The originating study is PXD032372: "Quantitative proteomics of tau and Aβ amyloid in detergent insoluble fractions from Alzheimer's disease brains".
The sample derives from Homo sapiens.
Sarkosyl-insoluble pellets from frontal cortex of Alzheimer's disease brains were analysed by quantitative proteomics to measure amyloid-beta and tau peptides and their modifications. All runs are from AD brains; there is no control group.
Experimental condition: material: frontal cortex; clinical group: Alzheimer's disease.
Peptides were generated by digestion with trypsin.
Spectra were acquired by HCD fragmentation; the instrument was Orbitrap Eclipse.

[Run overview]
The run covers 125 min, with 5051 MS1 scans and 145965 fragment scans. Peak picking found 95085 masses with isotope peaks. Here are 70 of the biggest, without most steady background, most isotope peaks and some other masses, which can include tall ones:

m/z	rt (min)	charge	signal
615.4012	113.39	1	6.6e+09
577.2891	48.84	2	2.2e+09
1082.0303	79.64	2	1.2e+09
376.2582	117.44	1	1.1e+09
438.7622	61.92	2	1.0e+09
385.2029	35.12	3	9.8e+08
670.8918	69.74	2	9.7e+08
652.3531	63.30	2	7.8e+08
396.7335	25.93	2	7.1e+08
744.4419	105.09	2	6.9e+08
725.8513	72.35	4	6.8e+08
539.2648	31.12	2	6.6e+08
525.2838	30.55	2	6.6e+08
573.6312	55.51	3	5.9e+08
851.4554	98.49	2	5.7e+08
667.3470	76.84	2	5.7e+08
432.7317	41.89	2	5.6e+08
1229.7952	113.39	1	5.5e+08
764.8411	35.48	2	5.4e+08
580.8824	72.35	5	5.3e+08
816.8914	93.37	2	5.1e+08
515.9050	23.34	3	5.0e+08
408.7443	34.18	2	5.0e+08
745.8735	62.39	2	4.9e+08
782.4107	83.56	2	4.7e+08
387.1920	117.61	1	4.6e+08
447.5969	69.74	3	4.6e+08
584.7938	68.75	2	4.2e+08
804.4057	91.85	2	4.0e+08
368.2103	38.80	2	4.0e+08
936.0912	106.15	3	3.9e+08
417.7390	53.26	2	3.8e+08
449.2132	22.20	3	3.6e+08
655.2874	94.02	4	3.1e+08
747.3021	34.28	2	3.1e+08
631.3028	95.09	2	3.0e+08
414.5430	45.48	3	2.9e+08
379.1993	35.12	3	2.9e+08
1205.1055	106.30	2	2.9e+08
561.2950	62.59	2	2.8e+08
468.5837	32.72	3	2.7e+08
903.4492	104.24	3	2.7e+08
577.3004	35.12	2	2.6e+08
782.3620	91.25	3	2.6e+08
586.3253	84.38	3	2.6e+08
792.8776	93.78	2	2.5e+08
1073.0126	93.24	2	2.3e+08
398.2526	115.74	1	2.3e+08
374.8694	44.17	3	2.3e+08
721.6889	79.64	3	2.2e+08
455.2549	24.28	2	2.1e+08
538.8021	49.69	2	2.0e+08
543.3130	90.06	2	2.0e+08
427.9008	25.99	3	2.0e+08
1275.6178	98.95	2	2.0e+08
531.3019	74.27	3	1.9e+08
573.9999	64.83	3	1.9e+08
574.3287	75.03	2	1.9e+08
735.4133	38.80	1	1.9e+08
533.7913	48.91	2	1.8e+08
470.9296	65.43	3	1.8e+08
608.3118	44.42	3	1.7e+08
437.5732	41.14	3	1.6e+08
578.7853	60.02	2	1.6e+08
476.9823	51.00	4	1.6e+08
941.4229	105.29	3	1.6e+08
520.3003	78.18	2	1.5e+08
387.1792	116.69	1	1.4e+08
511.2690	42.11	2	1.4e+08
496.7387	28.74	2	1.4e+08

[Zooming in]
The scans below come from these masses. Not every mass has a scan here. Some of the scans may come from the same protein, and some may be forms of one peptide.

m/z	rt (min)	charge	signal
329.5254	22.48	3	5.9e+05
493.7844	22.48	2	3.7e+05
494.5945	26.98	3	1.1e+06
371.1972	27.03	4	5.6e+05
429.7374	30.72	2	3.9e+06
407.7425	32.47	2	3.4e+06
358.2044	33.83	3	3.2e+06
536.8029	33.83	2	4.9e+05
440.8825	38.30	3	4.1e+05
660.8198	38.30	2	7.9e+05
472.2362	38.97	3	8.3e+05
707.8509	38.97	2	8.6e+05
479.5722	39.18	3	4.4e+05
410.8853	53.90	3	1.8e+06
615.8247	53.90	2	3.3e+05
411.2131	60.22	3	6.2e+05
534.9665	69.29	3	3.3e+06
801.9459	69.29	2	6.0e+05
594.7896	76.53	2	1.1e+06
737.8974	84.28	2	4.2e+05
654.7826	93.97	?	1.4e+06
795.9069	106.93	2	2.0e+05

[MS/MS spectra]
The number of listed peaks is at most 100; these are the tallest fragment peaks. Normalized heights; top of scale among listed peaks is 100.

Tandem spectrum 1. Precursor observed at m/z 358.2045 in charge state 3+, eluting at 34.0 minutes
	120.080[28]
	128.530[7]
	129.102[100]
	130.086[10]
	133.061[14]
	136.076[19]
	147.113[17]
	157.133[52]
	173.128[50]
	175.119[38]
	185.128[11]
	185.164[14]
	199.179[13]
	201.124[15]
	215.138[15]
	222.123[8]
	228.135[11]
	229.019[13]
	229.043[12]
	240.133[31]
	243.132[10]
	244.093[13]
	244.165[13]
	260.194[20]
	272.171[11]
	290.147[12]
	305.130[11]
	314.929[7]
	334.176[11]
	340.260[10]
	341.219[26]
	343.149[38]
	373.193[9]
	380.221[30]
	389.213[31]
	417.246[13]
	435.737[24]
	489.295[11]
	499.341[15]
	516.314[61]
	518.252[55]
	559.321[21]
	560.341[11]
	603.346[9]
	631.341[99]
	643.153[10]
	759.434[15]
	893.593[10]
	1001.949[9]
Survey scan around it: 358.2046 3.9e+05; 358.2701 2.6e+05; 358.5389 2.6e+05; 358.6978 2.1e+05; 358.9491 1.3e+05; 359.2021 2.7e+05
Top hit: ALEKLEVDR, 0.99
Protein: F-box only protein 41 (FBXO41, Q8TF61)
Ion assignments: 631.341 -> y5, 518.252 -> y4, 157.133 -> a2, 175.119 -> y1, 389.213 -> y3, 380.221 -> y6++, 435.737 -> y7-H2O++, 759.434 -> y6, 290.147 -> y2, 185.128 -> b2

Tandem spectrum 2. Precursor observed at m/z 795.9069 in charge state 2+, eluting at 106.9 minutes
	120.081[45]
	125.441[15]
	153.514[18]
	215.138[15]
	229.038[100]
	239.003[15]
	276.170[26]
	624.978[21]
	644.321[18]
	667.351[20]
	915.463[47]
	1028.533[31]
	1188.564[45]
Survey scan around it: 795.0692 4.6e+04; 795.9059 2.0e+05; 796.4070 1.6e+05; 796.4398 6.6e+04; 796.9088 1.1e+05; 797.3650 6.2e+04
Top hit: AALFC[+57.0215]IFTYLDTR, 0.90
Protein: F-box only protein 41 (FBXO41, Q8TF61)
Ion assignments: 915.463 -> y7, 1188.564 -> y9, 120.081 -> Imm-F, 1028.533 -> y8, 276.170 -> y2, 667.351 -> y5

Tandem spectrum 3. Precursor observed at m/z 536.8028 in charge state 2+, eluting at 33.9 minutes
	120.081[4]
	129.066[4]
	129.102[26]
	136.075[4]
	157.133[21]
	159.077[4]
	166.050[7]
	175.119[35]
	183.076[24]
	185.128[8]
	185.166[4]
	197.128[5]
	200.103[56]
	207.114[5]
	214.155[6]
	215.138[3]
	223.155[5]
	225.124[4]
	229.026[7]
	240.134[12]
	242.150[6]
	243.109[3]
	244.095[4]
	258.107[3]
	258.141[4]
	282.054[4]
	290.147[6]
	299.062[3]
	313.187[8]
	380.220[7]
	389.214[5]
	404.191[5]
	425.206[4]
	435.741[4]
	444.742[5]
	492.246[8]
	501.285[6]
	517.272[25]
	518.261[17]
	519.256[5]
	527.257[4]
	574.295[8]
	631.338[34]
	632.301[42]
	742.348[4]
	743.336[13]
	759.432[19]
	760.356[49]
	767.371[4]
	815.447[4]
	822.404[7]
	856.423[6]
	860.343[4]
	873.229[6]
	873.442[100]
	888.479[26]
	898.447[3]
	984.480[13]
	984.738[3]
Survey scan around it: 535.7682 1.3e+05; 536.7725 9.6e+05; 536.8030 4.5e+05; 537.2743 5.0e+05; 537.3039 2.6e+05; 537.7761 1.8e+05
The same neutral mass as scan 1, at another charge and at about the same time. The peaks in common include scan 1's b2, y1, y2, y3, y4, y5, y6 and y6++.
Top hit: ALEKLEVDR, 0.99
Protein: F-box only protein 41 (FBXO41, Q8TF61)
Ion assignments: 175.119 -> y1, 631.338 -> y5, 888.479 -> y7, 157.133 -> a2, 759.432 -> y6, 518.261 -> y4, 185.128 -> b2, 380.220 -> y6++, 501.285 -> y8++, 290.147 -> y2, 444.742 -> y7++, 389.214 -> y3, 435.741 -> y7-H2O++
Likely interfering peptide: AQLQDLNDR (2+, m/z 536.77): 200.103 -> b2, 313.187 -> b3, 404.191 -> y3, 517.272 -> y4, 632.301 -> y5, 760.356 -> y6, 873.442 -> y7

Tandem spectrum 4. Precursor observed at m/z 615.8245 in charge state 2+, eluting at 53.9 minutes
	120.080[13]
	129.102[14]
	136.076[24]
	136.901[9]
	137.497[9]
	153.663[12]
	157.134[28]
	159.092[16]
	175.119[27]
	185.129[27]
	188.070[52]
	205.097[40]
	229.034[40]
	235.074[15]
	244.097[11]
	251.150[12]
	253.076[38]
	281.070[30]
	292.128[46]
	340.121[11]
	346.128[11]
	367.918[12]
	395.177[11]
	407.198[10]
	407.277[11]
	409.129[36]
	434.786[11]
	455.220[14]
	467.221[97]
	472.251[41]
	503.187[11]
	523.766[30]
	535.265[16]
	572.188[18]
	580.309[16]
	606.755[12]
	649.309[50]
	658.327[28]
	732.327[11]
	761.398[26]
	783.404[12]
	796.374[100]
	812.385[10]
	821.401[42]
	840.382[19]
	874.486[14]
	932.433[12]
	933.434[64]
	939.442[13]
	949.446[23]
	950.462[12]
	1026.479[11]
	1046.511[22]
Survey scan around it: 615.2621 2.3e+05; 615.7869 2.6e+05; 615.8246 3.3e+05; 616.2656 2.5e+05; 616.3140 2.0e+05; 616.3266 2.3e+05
Top hit: ALLHFNSIC[+57.0215]R, 0.99
Protein: F-box only protein 41 (FBXO41, Q8TF61)
Ion assignments: 796.374 -> y6, 467.221 -> y7++, 933.434 -> y7, 649.309 -> y5, 523.766 -> y8++, 157.134 -> a2, 185.129 -> b2, 175.119 -> y1, 1046.511 -> y8, 535.265 -> y4, 580.309 -> y9++, 120.080 -> Imm-F, 783.404 -> b7

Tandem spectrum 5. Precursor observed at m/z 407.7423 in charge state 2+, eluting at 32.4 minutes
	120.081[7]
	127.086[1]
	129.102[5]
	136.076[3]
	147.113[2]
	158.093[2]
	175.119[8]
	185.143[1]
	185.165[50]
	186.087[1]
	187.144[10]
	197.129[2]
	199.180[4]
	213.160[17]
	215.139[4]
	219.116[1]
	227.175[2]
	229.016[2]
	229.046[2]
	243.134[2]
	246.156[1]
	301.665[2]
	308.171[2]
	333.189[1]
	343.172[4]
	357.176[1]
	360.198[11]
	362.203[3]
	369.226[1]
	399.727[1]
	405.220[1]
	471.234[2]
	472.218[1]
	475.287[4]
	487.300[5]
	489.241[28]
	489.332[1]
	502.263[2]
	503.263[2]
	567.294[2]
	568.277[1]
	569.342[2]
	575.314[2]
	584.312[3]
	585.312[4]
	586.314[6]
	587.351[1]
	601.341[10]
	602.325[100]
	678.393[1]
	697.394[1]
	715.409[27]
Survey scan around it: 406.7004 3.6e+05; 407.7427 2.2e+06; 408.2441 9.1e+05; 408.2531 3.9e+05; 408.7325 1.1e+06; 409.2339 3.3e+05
Top hit: VLLENAR, 0.99
Protein: F-box only protein 41 (FBXO41, Q8TF61)
Ion assignments: 602.325 -> y5, 185.165 -> a2, 489.241 -> y4, 715.409 -> y6, 213.160 -> b2, 360.198 -> y3, 175.119 -> y1, 199.180 -> internal-LL-CO, 215.139 -> internal-LE-CO, 343.172 -> y3-NH3, 584.312 -> y5-H2O, 227.175 -> internal-LL, 301.665 -> y5++, 243.134 -> internal-LE, 158.093 -> y1-NH3, 471.234 -> y4-H2O, 357.176 -> internal-LEN, 472.218 -> y4-NH3, 697.394 -> y6-H2O, 246.156 -> y2, 186.087 -> internal-NA

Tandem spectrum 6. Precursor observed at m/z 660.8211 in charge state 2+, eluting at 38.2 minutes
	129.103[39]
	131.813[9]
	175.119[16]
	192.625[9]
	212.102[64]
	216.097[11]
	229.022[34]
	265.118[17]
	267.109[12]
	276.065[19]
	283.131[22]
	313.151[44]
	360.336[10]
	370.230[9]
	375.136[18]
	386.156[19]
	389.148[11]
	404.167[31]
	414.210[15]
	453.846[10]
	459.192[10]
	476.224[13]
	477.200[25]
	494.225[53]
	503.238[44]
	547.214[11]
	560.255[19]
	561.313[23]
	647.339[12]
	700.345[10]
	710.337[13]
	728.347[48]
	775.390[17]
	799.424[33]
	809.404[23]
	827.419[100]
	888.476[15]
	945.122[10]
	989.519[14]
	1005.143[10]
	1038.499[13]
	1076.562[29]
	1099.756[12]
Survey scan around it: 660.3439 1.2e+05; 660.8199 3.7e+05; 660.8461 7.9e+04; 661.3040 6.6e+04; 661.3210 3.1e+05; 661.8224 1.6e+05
Top hit: EHHVGPAVPNTY, 0.99
Protein: F-box only protein 41 (FBXO41, Q8TF61)
Ion assignments: 827.419 -> b8, 212.102 -> internal-PN, 494.225 -> y4, 728.347 -> b7, 313.151 -> internal-PNT, 503.238 -> b4, 799.424 -> a8, 404.167 -> b3, 477.200 -> y4-NH3, 809.404 -> b8-H2O, 283.131 -> y2, 560.255 -> b5, 386.156 -> b3-H2O, 265.118 -> y2-H2O, 414.210 -> b8++, 1038.499 -> b10, 710.337 -> b7-H2O, 267.109 -> b2, 216.097 -> internal-NT

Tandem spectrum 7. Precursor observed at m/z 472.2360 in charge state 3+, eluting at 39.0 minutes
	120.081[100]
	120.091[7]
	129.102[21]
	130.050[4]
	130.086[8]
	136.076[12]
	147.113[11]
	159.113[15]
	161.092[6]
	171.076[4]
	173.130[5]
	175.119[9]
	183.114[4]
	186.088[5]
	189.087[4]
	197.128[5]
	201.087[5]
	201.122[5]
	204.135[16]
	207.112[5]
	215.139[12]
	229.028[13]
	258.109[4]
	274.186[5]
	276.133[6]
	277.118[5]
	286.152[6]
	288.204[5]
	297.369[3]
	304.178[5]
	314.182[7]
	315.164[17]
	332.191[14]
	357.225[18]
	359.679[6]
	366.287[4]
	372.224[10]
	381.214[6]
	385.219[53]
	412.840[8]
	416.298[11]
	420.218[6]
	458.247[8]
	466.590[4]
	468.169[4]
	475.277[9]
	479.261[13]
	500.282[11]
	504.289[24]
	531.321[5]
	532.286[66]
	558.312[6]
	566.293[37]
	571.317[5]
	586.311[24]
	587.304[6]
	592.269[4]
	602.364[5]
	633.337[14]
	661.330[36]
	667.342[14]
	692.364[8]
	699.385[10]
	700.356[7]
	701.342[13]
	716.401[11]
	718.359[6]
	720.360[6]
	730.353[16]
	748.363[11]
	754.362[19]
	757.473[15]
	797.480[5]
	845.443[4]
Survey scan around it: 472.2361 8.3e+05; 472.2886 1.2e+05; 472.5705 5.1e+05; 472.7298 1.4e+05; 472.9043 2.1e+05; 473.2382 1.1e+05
Top hit: REVFESTSFQGK, 0.99
Protein: F-box only protein 41 (FBXO41, Q8TF61)
Ion assignments: 120.081 -> Imm-F, 532.286 -> b4, 385.219 -> b3, 566.293 -> y5, 661.330 -> b5, 504.289 -> a4, 129.102 -> y1-H2O, 357.225 -> a3, 315.164 -> y3-NH3, 730.353 -> b6-H2O, 204.135 -> y2, 633.337 -> a5, 667.342 -> y6, 332.191 -> y3, 479.261 -> y4, 147.113 -> y1, 748.363 -> b6, 130.086 -> y1-NH3, 314.182 -> y3-H2O, 276.133 -> internal-FQ, 286.152 -> b2, 161.092 -> internal-ST-CO, 186.088 -> internal-QG, 277.118 -> internal-FE, 189.087 -> internal-ST, 171.076 -> internal-ST-H2O

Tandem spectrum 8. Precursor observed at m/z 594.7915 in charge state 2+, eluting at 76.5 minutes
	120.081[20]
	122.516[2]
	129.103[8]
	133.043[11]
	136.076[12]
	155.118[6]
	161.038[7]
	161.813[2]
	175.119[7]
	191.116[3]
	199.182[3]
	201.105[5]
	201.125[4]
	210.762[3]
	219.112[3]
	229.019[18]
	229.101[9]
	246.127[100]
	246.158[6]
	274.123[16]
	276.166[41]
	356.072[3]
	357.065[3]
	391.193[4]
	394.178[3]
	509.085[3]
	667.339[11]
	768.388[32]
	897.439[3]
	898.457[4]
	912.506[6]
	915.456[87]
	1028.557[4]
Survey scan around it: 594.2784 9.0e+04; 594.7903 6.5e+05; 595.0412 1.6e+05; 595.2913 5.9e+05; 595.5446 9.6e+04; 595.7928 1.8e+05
Relative to scan 2, the neutral mass is about 402.23 Da lighter. Recurring here: that scan's y2, y5 and y7.
Top hit: C[+57.0215]IFTYLDTR, 0.99
Protein: F-box only protein 41 (FBXO41, Q8TF61)
Ion assignments: 246.127 -> a2, 915.456 -> y7, 276.166 -> y2, 768.388 -> y6, 120.081 -> Imm-F, 274.123 -> b2, 136.076 -> Imm-Y, 667.339 -> y5, 133.043 -> a1, 175.119 -> y1, 391.193 -> y3, 897.439 -> y7-H2O

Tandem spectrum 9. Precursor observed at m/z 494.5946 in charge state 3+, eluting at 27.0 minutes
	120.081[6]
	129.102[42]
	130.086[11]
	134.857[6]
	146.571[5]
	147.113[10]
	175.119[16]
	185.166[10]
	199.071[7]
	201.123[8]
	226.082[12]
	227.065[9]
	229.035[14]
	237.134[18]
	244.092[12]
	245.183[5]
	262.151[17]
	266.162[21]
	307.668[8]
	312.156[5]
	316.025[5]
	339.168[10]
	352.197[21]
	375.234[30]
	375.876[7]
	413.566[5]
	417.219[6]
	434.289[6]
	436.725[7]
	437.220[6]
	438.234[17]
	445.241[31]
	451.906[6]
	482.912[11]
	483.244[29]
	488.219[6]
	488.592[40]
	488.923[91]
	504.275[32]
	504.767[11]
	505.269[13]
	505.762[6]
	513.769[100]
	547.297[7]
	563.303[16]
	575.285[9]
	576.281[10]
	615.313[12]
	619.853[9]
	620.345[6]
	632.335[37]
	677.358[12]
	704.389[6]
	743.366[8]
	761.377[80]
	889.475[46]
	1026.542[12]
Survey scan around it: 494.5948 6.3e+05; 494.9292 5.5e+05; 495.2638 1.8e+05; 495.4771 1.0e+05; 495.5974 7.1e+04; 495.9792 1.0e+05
Top hit: QDLVHKEQELSR, 0.99
Protein: F-box only protein 41 (FBXO41, Q8TF61)
Ion assignments: 513.769 -> y8++, 488.923 -> precursor-NH3+++, 761.377 -> y6, 889.475 -> y7, 488.592 -> precursor-H2O+++, 632.335 -> y5, 504.275 -> y4, 445.241 -> y7++, 375.234 -> y3, 266.162 -> internal-HK, 352.197 -> b6-H2O++, 237.134 -> internal-VH, 438.234 -> b4-H2O, 262.151 -> y2, 175.119 -> y1, 563.303 -> y9++, 505.269 -> y8-H2O++ 13C, 226.082 -> b2-H2O, 677.358 -> y11++, 244.092 -> b2, 615.313 -> y5-NH3, 504.767 -> y8-H2O++, 339.168 -> b3-H2O, 576.281 -> b5-NH3, 227.065 -> b2-NH3, 307.668 -> y5-H2O++, 201.123 -> internal-LS, 743.366 -> y6-H2O, 436.725 -> y7-NH3++, 451.906 -> y11+++, 413.566 -> y10+++

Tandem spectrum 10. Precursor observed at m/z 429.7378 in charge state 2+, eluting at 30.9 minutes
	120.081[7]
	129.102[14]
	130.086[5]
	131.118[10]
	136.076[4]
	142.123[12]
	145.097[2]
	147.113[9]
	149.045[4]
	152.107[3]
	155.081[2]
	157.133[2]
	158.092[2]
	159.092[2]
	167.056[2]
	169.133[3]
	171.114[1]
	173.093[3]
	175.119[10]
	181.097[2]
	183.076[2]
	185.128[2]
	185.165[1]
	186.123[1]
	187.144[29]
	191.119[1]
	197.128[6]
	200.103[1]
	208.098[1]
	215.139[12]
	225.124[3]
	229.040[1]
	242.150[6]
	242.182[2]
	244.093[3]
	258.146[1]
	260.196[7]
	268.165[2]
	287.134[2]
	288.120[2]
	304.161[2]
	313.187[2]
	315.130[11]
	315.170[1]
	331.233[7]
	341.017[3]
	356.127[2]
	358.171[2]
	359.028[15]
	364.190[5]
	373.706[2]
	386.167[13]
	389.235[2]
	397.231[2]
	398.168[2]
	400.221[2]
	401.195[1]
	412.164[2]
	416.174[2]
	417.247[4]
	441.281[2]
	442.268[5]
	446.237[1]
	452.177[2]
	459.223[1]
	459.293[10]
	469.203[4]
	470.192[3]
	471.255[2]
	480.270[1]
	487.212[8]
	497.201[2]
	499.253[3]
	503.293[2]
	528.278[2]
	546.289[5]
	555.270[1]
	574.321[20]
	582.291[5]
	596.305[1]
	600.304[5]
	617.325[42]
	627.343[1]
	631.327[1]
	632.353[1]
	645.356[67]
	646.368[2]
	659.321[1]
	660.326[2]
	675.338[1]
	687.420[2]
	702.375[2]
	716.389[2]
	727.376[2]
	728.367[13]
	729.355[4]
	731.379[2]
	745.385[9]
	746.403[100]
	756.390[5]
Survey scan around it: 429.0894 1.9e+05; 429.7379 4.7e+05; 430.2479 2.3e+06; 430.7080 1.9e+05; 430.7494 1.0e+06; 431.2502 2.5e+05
Top hit: LQAELER, 0.85; IQAELER, 0.15
The I/L forms fit the peaks equally well.
Protein: F-box only protein 41 (FBXO41, Q8TF61) (or a close relative)
Ion assignments (first sequence): 617.325 -> y5, 175.119 -> y1, 745.385 -> y6, 242.150 -> b2, 600.304 -> y5-NH3, 364.190 -> y6-H2O++, 546.289 -> y4, 417.247 -> y3, 225.124 -> b2-NH3, 287.134 -> y2-NH3, 400.221 -> y3-NH3, 528.278 -> y4-H2O, 158.092 -> y1-NH3, 304.161 -> y2, 727.376 -> y6-H2O, 313.187 -> b3
Likely interfering peptide: ITADQALK (2+, m/z 430.25): 147.113 -> y1, 215.139 -> b2, 260.196 -> y2, 331.233 -> y3, 459.293 -> y4, 574.321 -> y5, 645.356 -> y6, 746.403 -> y7

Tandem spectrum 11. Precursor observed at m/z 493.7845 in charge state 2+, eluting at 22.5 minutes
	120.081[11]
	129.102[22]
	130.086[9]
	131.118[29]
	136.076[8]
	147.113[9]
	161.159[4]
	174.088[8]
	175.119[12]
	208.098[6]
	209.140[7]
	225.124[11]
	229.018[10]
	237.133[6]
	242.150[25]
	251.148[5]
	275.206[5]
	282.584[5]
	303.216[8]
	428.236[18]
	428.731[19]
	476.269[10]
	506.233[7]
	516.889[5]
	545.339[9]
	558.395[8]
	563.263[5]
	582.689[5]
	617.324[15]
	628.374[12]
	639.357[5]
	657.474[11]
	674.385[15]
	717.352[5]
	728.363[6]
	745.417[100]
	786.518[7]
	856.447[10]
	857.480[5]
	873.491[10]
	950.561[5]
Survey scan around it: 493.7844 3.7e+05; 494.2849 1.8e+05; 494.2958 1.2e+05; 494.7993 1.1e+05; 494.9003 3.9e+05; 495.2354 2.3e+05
Against scan 10, this peptide measures about 128.09 Da heavier. The peaks in common include that scan's b2. Moved by the same mass: scan 10's y1 to 303.216 (y2 here), y3 to 545.339 (y4 here), y4 to 674.385 (y5 here), y5 to 745.417 (y6 here), y6 to 873.491 (y7 here).
Top hit: LQAELERK, 0.99
Protein: F-box only protein 41 (FBXO41, Q8TF61)
Ion assignments: 745.417 -> y6, 242.150 -> b2, 129.102 -> y1-H2O, 428.731 -> y7-NH3++, 428.236 -> y7-H2O++, 674.385 -> y5, 225.124 -> b2-NH3, 856.447 -> y7-NH3, 873.491 -> y7, 147.113 -> y1, 545.339 -> y4, 130.086 -> y1-NH3, 303.216 -> y2

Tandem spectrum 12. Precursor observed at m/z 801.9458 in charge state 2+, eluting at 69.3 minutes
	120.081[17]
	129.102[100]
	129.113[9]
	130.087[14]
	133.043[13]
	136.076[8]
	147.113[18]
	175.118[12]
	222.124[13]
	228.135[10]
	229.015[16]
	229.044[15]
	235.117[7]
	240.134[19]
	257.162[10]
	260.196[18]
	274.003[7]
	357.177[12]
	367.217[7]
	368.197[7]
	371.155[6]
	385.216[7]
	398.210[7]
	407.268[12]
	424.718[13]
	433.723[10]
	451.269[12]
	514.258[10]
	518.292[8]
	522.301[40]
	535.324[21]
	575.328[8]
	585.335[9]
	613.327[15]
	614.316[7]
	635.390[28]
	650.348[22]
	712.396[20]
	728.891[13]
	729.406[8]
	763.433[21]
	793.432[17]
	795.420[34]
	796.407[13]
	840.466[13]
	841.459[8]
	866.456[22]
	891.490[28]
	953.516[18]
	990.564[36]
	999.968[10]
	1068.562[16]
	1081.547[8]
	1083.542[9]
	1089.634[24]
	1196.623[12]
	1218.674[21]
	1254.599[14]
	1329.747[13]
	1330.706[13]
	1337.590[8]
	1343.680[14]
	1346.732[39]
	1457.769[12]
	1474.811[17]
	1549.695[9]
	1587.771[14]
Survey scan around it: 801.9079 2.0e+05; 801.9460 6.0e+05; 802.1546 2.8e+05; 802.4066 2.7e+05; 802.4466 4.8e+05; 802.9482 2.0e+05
Top hit: KQQEVVQIDQFLK, 0.99
Protein: F-box only protein 41 (FBXO41, Q8TF61)
Ion assignments: 129.102 -> y1-H2O, 1346.732 -> y11, 990.564 -> y8, 891.490 -> y7, 1089.634 -> y9, 650.348 -> y5, 535.324 -> y4, 763.433 -> y6, 1218.674 -> y10, 712.396 -> b6, 240.134 -> b2-NH3, 147.113 -> y1, 260.196 -> y2, 120.081 -> Imm-F, 1474.811 -> y12, 793.432 -> precursor-NH3++, 1068.562 -> b9, 613.327 -> b5, 130.087 -> y1-NH3, 1343.680 -> b11, 840.466 -> b7, 728.891 -> b12++, 1457.769 -> y12-NH3, 357.177 -> internal-QEV, 407.268 -> y3, 1196.623 -> b10, 228.135 -> internal-VQ, 514.258 -> b4, 257.162 -> b2, 585.335 -> a5, 518.292 -> y4-NH3, 385.216 -> b3, 368.197 -> b3-NH3

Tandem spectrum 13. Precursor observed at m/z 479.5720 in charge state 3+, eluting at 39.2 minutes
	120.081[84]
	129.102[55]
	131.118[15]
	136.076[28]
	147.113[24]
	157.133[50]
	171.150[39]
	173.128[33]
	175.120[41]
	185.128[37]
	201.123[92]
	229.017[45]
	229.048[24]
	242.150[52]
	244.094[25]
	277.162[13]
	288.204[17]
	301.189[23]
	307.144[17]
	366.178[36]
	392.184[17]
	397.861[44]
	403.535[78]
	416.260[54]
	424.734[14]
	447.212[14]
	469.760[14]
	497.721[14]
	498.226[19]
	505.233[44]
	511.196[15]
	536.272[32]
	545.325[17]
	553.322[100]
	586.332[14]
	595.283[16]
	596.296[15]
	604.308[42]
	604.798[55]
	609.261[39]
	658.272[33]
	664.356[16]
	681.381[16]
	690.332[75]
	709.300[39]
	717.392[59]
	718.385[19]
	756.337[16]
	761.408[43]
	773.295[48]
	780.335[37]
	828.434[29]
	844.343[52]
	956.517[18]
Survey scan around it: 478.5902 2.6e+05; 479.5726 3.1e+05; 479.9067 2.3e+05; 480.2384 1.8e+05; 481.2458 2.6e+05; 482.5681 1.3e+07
Top hit: DLHDQFQHQLR, 0.99
Protein: Vacuolar protein sorting-associated protein 11 homolog (VPS11, Q9H270)
Ion assignments: 553.322 -> y4, 201.123 -> a2, 120.081 -> Imm-F, 403.535 -> y9+++, 604.798 -> y9++, 416.260 -> y3, 175.120 -> y1, 609.261 -> b5, 366.178 -> b3, 536.272 -> y8++, 828.434 -> y6, 956.517 -> y7, 288.204 -> y2, 681.381 -> y5, 664.356 -> y5-NH3, 756.337 -> b6, 596.296 -> y9-NH3++, 277.162 -> y4++

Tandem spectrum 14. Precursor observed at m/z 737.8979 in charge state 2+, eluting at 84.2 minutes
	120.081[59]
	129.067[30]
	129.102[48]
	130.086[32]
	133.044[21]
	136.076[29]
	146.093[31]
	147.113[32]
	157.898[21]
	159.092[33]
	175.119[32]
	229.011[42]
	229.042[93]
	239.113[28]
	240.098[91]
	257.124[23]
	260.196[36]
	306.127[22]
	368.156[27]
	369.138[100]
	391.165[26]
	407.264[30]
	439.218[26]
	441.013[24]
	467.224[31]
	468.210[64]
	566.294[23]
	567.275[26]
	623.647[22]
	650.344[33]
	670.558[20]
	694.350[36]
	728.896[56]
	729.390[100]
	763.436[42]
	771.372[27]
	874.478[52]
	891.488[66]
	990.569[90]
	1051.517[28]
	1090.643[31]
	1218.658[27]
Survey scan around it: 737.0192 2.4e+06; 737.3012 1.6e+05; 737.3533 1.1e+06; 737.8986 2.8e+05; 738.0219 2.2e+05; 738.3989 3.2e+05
Relative to scan 12, this peptide measures about 128.10 Da lighter. Shared peaks include scan 12's y1, y2, y3, y5, y6, y7, y8 and y10. Moved by the same mass: that scan's b3 to 257.124 (b2 here).
Top hit: QQEVVQIDQFLK, 0.99
Protein: F-box only protein 41 (FBXO41, Q8TF61)
Ion assignments: 729.390 -> precursor-NH3++, 369.138 -> b3-NH3, 240.098 -> b2-NH3, 990.569 -> y8, 891.488 -> y7, 468.210 -> b4-NH3, 120.081 -> Imm-F, 728.896 -> precursor-H2O++, 874.478 -> y7-NH3, 129.102 -> y1-H2O, 763.436 -> y6, 694.350 -> b6-H2O, 260.196 -> y2, 650.344 -> y5, 147.113 -> y1, 130.086 -> y1-NH3, 467.224 -> b4-H2O, 407.264 -> y3, 1051.517 -> b9-NH3, 239.113 -> b2-H2O, 368.156 -> b3-H2O, 1218.658 -> y10, 567.275 -> b5-NH3, 566.294 -> b5-H2O, 257.124 -> b2

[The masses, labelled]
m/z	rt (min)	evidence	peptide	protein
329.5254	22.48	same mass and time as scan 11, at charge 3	LQAELERK	FBXO41
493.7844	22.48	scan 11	LQAELERK	FBXO41
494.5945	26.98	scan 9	QDLVHKEQELSR	FBXO41
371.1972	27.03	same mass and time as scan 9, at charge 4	QDLVHKEQELSR	FBXO41
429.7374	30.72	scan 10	LQAELER	FBXO41 (or a close relative)
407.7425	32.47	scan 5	VLLENAR	FBXO41
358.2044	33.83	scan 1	ALEKLEVDR	FBXO41
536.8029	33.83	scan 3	ALEKLEVDR	FBXO41
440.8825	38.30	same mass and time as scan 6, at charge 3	EHHVGPAVPNTY	FBXO41
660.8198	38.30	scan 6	EHHVGPAVPNTY	FBXO41
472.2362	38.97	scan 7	REVFESTSFQGK	FBXO41
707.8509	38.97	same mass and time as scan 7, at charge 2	REVFESTSFQGK	FBXO41
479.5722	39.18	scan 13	DLHDQFQHQLR	VPS11
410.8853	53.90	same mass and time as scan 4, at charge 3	ALLHFNSIC[+57.0215]R	FBXO41
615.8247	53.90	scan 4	ALLHFNSIC[+57.0215]R	FBXO41
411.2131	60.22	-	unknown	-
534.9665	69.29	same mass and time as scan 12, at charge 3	KQQEVVQIDQFLK	FBXO41
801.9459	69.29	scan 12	KQQEVVQIDQFLK	FBXO41
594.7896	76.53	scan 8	C[+57.0215]IFTYLDTR	FBXO41
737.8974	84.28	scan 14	QQEVVQIDQFLK	FBXO41
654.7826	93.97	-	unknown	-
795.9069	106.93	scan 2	AALFC[+57.0215]IFTYLDTR	FBXO41

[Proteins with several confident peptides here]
- Scans 1, 2, 3, 4, 5, 6, 7, 8, 9, 10, 11, 12 and 14: 12 peptides of F-box only protein 41 (FBXO41, Q8TF61). These scans cover residues 81-92, 209-217, 237-244, 288-312, 379-390, 555-567, 592-598 and 811-820 of its 875 residues. 1 of the peptides could also come from a close relative.